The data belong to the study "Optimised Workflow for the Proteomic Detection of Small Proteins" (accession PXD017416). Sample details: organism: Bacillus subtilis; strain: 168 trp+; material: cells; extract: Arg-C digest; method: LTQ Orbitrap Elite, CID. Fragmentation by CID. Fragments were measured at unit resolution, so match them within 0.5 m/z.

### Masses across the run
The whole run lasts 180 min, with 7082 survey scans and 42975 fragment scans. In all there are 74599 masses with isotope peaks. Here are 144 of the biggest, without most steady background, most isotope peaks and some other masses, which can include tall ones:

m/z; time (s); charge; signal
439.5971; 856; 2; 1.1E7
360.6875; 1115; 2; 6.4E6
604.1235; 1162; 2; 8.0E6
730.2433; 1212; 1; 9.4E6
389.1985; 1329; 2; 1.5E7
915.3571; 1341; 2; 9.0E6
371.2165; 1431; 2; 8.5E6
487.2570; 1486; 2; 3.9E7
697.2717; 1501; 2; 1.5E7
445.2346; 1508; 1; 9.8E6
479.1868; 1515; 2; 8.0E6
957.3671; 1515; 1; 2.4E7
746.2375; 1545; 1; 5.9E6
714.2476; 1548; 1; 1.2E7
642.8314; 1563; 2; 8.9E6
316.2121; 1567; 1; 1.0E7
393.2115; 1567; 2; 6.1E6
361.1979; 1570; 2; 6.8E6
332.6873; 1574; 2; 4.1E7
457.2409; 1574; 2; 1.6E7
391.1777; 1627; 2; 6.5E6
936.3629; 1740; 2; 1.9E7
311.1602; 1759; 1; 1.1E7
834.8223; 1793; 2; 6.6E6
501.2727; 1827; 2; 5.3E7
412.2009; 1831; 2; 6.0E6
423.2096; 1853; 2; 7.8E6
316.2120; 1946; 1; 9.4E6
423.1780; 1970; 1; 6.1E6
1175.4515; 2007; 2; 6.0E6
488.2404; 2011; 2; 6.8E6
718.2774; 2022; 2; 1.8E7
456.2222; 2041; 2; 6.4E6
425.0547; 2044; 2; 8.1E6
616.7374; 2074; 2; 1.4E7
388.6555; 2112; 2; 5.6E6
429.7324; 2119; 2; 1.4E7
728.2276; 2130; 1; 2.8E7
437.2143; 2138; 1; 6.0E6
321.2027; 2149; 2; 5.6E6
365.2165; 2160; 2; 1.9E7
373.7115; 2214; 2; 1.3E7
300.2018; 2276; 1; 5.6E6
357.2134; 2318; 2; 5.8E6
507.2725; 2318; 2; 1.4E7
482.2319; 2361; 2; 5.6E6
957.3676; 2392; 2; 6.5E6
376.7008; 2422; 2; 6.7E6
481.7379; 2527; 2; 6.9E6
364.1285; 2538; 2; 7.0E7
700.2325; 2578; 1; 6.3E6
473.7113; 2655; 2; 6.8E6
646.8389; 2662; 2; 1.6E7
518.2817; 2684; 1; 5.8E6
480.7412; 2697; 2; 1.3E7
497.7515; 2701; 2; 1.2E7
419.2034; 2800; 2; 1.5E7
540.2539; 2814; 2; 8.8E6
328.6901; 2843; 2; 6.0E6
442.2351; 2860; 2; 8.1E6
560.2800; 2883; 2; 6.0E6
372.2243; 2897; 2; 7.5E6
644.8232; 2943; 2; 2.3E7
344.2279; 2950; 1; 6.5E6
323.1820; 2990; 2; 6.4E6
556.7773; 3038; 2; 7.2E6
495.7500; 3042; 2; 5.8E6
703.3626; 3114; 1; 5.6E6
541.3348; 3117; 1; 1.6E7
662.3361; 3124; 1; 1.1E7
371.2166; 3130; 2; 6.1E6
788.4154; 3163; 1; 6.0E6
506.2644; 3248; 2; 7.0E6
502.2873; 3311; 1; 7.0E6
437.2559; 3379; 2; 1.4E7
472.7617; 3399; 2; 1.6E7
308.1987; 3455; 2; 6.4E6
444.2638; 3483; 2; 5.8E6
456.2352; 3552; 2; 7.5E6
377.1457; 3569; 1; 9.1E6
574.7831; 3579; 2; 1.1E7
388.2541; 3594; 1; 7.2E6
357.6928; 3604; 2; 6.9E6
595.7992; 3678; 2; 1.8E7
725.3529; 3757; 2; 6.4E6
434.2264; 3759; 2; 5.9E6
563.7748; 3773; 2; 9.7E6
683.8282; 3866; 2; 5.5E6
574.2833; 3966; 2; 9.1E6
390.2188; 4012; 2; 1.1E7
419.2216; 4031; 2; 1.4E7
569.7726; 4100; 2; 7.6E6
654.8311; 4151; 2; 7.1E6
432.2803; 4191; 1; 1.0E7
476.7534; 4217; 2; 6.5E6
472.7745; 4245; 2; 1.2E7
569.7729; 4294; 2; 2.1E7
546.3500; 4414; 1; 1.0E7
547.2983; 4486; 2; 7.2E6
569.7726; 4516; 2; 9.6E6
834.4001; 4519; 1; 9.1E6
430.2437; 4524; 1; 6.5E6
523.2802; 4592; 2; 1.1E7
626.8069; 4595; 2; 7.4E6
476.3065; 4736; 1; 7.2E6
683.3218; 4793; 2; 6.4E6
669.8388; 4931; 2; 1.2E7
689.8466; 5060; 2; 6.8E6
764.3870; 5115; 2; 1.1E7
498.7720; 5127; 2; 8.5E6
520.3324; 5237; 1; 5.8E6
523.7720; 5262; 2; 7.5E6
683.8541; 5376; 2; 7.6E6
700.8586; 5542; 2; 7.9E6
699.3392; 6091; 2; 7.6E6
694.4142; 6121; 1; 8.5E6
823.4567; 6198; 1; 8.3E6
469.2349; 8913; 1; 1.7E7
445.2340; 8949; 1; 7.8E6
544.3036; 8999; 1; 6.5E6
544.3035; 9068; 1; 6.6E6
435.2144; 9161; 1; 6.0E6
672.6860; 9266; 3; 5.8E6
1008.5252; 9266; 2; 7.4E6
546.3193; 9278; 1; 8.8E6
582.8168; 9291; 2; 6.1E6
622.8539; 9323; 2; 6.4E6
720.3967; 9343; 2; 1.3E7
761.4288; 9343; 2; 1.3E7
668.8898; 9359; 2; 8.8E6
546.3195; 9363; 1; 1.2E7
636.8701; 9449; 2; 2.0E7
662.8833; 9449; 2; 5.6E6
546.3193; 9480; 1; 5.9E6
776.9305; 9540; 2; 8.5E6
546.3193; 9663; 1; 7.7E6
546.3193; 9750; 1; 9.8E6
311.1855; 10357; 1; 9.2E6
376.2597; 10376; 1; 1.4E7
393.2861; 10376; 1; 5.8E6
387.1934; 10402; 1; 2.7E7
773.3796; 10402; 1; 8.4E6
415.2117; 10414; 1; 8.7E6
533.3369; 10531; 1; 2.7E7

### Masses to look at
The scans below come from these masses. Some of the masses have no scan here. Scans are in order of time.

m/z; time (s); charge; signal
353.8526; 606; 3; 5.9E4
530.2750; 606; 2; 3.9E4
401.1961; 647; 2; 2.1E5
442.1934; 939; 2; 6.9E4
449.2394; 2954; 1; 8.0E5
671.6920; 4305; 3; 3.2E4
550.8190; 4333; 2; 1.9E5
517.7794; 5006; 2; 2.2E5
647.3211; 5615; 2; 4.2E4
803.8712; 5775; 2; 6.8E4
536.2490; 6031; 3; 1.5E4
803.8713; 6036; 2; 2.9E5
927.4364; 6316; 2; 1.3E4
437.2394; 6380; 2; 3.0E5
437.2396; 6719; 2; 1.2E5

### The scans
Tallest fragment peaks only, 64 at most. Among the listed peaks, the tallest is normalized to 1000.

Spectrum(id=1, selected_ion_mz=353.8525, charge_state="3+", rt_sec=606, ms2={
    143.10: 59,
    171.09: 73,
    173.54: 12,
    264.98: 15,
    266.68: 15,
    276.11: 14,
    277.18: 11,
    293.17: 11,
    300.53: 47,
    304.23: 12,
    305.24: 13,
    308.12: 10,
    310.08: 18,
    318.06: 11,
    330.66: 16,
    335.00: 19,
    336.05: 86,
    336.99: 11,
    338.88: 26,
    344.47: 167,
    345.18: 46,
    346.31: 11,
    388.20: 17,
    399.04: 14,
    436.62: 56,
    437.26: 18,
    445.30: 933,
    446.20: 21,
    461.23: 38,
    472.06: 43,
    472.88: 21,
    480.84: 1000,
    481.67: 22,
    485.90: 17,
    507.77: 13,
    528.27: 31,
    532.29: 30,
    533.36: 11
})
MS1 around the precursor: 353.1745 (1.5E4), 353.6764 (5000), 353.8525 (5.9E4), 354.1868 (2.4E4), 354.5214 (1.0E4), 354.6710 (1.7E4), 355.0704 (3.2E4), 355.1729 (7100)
Proposed peptides:
1. VANNEADKAK 99%
Fragment assignments: 171.09 b2; 445.30 y8++; 461.23 y4; 480.84 y9++; 528.27 b5; 532.29 y5; 533.36 y5 13C

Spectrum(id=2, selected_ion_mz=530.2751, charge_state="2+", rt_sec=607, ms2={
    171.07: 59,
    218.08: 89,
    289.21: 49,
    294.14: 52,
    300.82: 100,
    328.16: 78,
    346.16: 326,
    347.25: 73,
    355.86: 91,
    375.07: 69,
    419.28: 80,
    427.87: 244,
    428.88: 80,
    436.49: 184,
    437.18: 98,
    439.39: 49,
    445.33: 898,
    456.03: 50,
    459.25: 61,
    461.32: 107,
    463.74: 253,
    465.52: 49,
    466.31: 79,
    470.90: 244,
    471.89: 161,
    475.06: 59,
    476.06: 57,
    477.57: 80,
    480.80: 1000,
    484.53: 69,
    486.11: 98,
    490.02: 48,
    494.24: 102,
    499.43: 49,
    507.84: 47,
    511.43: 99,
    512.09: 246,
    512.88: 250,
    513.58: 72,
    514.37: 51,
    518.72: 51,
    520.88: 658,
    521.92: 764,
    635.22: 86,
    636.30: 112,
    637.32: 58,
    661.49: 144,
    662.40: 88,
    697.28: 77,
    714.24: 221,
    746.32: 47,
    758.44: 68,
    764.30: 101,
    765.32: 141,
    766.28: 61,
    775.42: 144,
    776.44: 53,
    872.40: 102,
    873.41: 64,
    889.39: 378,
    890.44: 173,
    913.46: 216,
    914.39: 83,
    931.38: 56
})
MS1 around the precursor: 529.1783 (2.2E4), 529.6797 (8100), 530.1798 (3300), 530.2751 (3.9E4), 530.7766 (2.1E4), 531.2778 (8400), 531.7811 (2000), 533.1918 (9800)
Same neutral mass as scan 1, at another charge and at about the same time. The peaks in common include that scan's b2, y4, y8++ and y9++.
Proposed peptides:
1. VANNEADKAK 99%
Fragment assignments: 171.07 b2; 218.08 y2; 328.16 y3-H2O; 346.16 y3; 445.33 y8++; 461.32 y4; 480.80 y9++; 520.88 p-H2O++; 661.49 y6; 697.28 b7-NH3; 714.24 b7; 758.44 y7-NH3; 775.42 y7; 776.44 y7 13C; 872.40 y8-NH3; 873.41 y8-NH3 13C; 889.39 y8; 890.44 y8 13C; 913.46 b9; 914.39 b9 13C

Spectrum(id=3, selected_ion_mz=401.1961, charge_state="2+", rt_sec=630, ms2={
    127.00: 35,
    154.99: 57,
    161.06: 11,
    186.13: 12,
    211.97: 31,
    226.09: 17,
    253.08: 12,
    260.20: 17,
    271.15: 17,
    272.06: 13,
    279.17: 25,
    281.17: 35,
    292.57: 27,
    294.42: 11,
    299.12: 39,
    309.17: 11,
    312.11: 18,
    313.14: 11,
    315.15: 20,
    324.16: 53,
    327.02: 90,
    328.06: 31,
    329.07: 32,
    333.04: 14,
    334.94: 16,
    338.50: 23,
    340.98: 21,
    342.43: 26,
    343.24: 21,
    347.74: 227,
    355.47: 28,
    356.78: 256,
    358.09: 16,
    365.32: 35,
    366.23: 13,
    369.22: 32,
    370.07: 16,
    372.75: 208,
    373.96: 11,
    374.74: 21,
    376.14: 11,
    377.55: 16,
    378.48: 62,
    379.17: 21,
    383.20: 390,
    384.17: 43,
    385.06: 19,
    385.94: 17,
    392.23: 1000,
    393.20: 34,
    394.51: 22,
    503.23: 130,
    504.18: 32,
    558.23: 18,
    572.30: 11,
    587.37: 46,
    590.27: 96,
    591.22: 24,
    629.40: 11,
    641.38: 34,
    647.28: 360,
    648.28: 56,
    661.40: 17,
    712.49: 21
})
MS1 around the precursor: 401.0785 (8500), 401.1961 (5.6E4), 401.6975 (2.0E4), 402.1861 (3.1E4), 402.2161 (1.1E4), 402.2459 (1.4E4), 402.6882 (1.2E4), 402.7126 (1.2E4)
Proposed peptides:
1. GPGSGREAA 99%
Fragment assignments: 127.00 a2; 154.99 b2; 281.17 b4-H2O; 299.12 b4; 324.16 y7++; 347.74 b8-H2O++; 356.78 b8++; 372.75 y8++; 392.23 p-H2O++; 503.23 y5; 504.18 y5 13C; 590.27 y6; 591.22 y6 13C; 641.38 b7; 647.28 y7; 648.28 y7 13C

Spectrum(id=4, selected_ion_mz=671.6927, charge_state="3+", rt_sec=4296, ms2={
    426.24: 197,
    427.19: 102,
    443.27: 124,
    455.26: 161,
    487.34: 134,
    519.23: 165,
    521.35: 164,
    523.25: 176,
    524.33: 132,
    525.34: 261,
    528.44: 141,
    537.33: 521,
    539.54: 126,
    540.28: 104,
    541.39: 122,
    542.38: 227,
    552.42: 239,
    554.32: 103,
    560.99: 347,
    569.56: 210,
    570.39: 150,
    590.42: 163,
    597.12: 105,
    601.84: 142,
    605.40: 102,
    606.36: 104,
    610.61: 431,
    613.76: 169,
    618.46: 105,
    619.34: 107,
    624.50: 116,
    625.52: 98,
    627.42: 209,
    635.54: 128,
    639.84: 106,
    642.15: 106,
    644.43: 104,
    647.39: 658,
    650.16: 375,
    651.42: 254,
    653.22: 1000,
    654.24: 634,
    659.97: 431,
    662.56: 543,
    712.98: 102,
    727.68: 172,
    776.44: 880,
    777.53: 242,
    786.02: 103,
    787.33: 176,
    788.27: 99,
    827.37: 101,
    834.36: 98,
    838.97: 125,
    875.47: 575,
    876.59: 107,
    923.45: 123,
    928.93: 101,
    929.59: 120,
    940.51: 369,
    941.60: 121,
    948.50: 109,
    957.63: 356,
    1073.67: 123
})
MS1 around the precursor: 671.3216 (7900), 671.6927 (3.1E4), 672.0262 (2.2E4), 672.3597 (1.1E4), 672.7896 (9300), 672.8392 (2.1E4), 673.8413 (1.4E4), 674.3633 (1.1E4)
Proposed peptides:
1. VGGDNVKVGNPTVEGATVTAK 99%
Fragment assignments: 443.27 b5; 519.23 b11++ or y5; 537.33 y11++; 560.99 b12-H2O++; 590.42 y6; 619.34 b13++; 647.39 y7; 776.44 y8; 777.53 y8 13C; 786.02 y16++; 875.47 y9; 876.59 y9 13C; 928.93 y19++; 940.51 b10; 941.60 b10 13C; 957.63 y20++; 1073.67 y11

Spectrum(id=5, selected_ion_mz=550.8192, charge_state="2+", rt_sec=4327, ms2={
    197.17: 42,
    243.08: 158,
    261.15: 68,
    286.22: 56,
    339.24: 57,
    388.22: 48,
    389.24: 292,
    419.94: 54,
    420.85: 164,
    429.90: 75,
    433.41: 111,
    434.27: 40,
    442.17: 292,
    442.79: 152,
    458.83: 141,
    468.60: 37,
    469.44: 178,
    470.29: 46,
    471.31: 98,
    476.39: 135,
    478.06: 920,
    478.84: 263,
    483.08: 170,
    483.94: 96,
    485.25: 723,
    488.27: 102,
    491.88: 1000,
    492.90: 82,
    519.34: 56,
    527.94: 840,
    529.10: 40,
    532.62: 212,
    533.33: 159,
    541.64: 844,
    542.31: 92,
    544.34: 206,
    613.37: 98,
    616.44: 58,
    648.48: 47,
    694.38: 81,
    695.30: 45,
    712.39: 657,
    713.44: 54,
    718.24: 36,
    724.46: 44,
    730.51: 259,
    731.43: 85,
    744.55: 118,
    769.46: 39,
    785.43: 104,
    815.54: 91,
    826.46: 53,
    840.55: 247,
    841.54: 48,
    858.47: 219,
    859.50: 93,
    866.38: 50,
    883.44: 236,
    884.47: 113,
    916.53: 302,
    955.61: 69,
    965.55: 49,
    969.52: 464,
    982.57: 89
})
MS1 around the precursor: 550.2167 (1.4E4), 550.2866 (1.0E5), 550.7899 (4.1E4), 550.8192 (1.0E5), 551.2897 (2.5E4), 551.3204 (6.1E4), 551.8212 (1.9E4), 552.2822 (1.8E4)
Proposed peptides:
1. AITAQQVKEL 99%
Fragment assignments: 243.08 y2-H2O; 261.15 y2; 286.22 b3; 339.24 b4-H2O; 389.24 y3; 420.85 b8++; 458.83 y8++; 471.31 y4-NH3; 485.25 b5; 488.27 y4; 541.64 p-H2O++; 613.37 b6; 616.44 y5; 694.38 b7-H2O; 712.39 b7; 713.44 b7 13C; 744.55 y6; 815.54 y7; 840.55 b8; 841.54 b8 13C; 916.53 y8; 969.52 b9

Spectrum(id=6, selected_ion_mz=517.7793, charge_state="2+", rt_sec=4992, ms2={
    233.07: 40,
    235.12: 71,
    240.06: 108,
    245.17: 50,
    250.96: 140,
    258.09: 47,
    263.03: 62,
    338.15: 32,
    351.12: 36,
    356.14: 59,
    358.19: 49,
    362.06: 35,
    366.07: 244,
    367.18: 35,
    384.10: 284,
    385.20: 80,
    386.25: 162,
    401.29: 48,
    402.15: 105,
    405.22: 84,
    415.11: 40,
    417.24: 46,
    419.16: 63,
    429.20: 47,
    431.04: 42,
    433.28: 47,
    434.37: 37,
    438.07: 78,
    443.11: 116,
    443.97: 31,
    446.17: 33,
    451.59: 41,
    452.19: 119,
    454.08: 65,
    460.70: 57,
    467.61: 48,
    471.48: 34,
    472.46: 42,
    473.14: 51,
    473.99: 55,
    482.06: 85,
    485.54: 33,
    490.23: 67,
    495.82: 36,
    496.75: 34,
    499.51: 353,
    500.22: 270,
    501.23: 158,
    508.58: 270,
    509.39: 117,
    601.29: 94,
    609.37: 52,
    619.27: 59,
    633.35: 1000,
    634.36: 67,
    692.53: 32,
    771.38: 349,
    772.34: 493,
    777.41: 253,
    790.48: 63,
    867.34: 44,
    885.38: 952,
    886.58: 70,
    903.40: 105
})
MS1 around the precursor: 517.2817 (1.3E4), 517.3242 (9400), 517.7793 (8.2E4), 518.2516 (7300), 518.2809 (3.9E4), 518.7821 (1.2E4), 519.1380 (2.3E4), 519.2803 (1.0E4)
Proposed peptides:
1. EQGSPKYLL 95%
Fragment assignments: 240.06 b2-H2O; 245.17 y2; 258.09 b2; 384.10 b4-H2O; 385.20 b4-H2O 13C; 402.15 b4; 452.19 b8++; 482.06 b5-NH3; 508.58 p-H2O++; 633.35 y5; 634.36 y5 13C; 772.34 b7-H2O; 777.41 y7; 790.48 b7; 885.38 b8-H2O; 886.58 b8-H2O 13C; 903.40 b8

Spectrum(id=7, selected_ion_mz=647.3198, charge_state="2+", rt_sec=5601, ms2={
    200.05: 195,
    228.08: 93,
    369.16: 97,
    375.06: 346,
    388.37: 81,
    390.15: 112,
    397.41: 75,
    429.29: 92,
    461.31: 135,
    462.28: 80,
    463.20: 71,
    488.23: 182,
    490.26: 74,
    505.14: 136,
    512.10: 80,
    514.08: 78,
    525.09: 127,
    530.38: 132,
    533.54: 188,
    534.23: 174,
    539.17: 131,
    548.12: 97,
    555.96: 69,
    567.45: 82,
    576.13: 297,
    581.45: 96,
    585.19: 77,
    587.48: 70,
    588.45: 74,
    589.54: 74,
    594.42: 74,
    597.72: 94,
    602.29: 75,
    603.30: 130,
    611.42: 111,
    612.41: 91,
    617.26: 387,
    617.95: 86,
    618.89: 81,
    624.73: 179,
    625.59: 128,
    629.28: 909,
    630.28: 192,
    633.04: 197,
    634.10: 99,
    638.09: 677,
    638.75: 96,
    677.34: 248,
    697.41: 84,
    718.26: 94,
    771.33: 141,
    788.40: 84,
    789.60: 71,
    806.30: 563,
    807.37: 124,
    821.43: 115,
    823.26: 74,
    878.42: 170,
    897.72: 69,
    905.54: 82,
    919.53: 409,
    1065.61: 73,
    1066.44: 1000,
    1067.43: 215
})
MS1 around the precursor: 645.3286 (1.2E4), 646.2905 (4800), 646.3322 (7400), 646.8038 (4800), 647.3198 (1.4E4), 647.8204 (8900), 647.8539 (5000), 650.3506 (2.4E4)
Proposed peptides:
1. NIFLETADNEK 99%
Fragment assignments: 200.05 a2; 228.08 b2; 375.06 b3; 390.15 y3; 488.23 b4; 505.14 y4; 576.13 y5; 617.26 b5; 638.09 p-H2O++; 677.34 y6; 718.26 b6; 771.33 b7-H2O; 806.30 y7; 807.37 y7 13C; 919.53 y8; 1066.44 y9; 1067.43 y9 13C

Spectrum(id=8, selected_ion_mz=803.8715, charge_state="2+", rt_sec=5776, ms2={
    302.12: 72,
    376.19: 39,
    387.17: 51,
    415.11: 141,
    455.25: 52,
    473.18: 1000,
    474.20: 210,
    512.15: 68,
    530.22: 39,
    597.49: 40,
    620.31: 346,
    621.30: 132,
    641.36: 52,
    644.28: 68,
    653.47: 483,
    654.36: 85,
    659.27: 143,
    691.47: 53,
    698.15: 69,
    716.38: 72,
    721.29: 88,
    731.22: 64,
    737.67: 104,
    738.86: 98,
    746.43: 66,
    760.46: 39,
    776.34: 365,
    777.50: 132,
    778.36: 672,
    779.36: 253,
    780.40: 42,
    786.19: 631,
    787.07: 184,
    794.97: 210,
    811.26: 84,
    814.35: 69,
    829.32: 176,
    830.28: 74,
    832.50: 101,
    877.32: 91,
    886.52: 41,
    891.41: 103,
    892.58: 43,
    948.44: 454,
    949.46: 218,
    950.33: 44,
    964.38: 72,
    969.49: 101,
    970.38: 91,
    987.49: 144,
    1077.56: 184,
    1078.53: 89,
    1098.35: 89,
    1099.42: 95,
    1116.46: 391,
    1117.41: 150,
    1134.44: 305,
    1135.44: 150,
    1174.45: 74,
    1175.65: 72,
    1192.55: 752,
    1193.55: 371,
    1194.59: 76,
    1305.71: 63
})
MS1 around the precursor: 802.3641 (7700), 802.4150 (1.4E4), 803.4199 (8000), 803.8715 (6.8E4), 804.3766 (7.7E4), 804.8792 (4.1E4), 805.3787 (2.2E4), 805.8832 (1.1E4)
Proposed peptides:
1. N[Deamidated]GEIDEGLGTFPSNR 98%
Fragment assignments: 302.12 b3; 376.19 y3; 387.17 a4; 415.11 b4; 455.25 y4-H2O; 473.18 y4; 474.20 y4 13C; 512.15 b5-H2O; 530.22 b5; 620.31 y5; 621.30 y5 13C; 641.36 b6-H2O; 644.28 y12-H2O++; 653.47 y12++; 659.27 b6; 698.15 b7-H2O; 716.38 b7; 721.29 y6; 746.43 y14++; 760.46 y7-H2O; 778.36 y7; 779.36 y7 13C; 794.97 p-H2O++; 811.26 b8-H2O; 829.32 b8; 830.28 b8 13C; 886.52 b9; 891.41 y8; 892.58 y8 13C; 948.44 y9; 949.46 y9 13C; 969.49 b10-H2O; 987.49 b10; 1077.56 y10; 1078.53 y10 13C; 1116.46 b11-H2O; 1134.44 b11; 1135.44 b11 13C; 1174.45 y11-H2O; 1192.55 y11; 1193.55 y11 13C; 1305.71 y12

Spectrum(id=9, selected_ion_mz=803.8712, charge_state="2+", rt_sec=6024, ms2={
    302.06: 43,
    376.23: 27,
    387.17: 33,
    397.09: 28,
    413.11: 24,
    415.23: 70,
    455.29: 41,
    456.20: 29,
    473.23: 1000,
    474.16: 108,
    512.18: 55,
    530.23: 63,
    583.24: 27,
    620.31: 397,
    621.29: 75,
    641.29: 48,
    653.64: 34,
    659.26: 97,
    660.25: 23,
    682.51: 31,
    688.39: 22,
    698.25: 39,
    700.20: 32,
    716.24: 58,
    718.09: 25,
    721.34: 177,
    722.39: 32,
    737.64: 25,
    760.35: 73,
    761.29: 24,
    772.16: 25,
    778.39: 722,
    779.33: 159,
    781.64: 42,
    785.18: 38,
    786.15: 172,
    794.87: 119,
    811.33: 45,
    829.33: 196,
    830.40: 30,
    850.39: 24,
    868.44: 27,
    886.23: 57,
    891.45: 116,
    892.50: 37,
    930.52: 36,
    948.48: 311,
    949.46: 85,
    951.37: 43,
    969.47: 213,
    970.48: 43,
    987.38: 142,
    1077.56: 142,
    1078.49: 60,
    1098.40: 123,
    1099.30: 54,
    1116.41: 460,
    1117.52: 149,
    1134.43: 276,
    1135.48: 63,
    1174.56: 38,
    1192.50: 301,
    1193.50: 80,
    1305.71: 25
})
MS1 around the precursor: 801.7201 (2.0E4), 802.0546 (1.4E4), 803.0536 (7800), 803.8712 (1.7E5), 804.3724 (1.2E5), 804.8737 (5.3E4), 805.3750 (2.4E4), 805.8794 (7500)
Same precursor as scan 8, but 4 min later. Shared peaks include scan 8's y5, y6, y7, y8, y9, y10, y11 and y12.
Proposed peptides:
1. N[Deamidated]GEIDEGLGTFPSNR 99%
Fragment assignments: 302.06 b3; 376.23 y3; 387.17 a4; 397.09 b4-H2O; 415.23 b4; 455.29 y4-H2O; 473.23 y4; 474.16 y4 13C; 512.18 b5-H2O; 530.23 b5; 620.31 y5; 621.29 y5 13C; 641.29 b6-H2O; 659.26 b6; 660.25 b6 13C; 698.25 b7-H2O; 716.24 b7; 721.34 y6; 722.39 y6 13C; 760.35 y7-H2O; 778.39 y7; 779.33 y7 13C; 794.87 p-H2O++; 811.33 b8-H2O; 829.33 b8; 830.40 b8 13C; 868.44 b9-H2O; 886.23 b9; 891.45 y8; 892.50 y8 13C; 930.52 y9-H2O; 948.48 y9; 949.46 y9 13C; 969.47 b10-H2O; 987.38 b10; 1077.56 y10; 1078.49 y10 13C; 1116.41 b11-H2O; 1117.52 b11-H2O 13C; 1134.43 b11; 1135.48 b11 13C; 1174.56 y11-H2O; 1192.50 y11; 1193.50 y11 13C; 1305.71 y12

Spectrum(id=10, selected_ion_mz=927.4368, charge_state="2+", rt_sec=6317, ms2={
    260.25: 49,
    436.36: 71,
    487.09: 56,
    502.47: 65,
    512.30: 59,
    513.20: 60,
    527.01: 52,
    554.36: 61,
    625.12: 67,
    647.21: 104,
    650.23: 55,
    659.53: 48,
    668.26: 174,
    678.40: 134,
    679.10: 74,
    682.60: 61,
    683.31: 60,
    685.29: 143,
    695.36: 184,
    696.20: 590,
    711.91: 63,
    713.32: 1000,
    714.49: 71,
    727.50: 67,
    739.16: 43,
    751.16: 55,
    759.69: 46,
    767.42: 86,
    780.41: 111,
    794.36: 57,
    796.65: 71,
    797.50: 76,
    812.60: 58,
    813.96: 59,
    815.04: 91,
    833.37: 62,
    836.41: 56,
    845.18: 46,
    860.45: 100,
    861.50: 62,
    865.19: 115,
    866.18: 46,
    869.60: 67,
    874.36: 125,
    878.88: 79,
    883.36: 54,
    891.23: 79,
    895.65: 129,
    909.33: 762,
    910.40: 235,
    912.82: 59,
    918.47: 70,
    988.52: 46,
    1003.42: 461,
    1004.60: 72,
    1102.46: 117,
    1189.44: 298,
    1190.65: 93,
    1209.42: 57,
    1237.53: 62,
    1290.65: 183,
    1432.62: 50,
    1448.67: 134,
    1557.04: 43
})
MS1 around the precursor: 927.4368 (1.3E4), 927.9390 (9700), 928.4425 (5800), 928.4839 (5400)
Proposed peptides:
1. EFESATSVEEQDEILK 99%
Fragment assignments: 260.25 y2; 647.21 b6-H2O; 780.41 y14-H2O++; 833.37 b8-H2O; 874.36 y7; 918.47 p-H2O++; 1003.42 y8; 1004.60 y8 13C; 1102.46 y9; 1189.44 y10; 1209.42 a11; 1237.53 b11; 1290.65 y11; 1448.67 y13

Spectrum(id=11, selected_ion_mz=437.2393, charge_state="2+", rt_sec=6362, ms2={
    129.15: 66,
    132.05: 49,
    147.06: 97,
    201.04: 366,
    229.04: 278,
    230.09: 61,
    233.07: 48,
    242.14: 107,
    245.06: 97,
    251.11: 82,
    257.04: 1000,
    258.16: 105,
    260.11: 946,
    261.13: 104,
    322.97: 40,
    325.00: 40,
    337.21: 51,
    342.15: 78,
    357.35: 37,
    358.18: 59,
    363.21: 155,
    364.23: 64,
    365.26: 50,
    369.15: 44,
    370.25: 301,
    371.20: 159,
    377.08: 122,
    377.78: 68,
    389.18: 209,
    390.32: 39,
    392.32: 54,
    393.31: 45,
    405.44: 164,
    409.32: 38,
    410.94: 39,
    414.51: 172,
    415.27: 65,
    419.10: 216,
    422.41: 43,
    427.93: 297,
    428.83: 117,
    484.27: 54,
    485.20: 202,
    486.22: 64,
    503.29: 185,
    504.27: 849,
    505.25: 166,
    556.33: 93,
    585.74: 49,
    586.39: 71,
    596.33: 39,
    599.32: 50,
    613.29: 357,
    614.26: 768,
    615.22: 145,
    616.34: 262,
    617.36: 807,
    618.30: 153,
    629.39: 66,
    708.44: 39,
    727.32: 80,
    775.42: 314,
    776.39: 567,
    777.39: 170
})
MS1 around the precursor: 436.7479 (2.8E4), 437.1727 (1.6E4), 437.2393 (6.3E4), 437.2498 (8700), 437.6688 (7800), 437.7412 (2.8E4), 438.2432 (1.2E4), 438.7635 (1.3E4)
Proposed peptides:
1. QQLDQ[Deamidated]LK 95%
Fragment assignments: 129.15 y1-H2O; 147.06 y1; 229.04 a2; 242.14 y2-H2O; 257.04 b2; 260.11 y2; 342.15 a3; 370.25 b3; 389.18 y3; 390.32 y3 13C; 485.20 b4; 504.27 y4; 505.25 y4 13C; 596.33 b5-H2O; 599.32 y5-H2O; 614.26 b5; 615.22 b5 13C; 617.36 y5; 618.30 y5 13C; 727.32 b6

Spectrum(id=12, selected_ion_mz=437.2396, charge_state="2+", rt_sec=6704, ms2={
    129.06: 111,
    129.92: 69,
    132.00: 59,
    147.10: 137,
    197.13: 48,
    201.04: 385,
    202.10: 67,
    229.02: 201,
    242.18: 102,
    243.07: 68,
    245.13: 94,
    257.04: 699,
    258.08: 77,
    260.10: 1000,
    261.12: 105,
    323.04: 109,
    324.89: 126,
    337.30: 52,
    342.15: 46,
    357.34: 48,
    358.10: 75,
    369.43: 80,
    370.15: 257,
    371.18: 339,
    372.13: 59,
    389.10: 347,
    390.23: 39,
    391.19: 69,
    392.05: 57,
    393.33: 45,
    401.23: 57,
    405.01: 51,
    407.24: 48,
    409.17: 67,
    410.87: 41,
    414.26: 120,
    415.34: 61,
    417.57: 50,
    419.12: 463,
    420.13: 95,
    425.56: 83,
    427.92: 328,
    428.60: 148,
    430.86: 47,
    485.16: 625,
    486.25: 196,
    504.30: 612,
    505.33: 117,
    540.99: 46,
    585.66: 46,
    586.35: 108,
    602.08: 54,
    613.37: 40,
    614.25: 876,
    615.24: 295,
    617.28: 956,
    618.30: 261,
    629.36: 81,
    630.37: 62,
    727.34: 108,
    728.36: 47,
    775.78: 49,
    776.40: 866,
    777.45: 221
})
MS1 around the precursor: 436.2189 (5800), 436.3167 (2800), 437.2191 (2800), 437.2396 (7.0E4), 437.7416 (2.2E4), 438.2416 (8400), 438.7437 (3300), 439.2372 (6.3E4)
The same precursor as scan 11, but 6 min later. Recurring here: scan 11's b4, b5, b6, y1, y2, y3, y4 and y5.
Proposed peptides:
1. QQLDQ[Deamidated]LK 85%
2. QLKDQNK 10%
More than one peptide fits the precursor and some of the fragments.
Fragment assignments, assuming the first: 129.06 y1-H2O; 147.10 y1; 229.02 a2; 242.18 y2-H2O; 257.04 b2; 260.10 y2; 342.15 a3; 370.15 b3; 371.18 y3-H2O; 389.10 y3; 390.23 y3 13C; 427.92 p-H2O++; 485.16 b4; 486.25 b4 13C; 504.30 y4; 505.33 y4 13C; 614.25 b5; 615.24 b5 13C; 617.28 y5; 618.30 y5 13C; 727.34 b6

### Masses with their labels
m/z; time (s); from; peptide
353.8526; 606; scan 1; VANNEADKAK
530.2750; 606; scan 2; VANNEADKAK
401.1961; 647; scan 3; GPGSGREAA
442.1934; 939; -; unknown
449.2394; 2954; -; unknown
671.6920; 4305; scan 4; VGGDNVKVGNPTVEGATVTAK
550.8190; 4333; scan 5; AITAQQVKEL
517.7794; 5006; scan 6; EQGSPKYLL
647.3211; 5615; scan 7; NIFLETADNEK
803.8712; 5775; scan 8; N[Deamidated]GEIDEGLGTFPSNR
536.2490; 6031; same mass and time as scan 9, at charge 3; N[Deamidated]GEIDEGLGTFPSNR
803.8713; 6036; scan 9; N[Deamidated]GEIDEGLGTFPSNR
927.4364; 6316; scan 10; EFESATSVEEQDEILK
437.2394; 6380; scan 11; QQLDQ[Deamidated]LK
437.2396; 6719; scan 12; QQLDQ[Deamidated]LK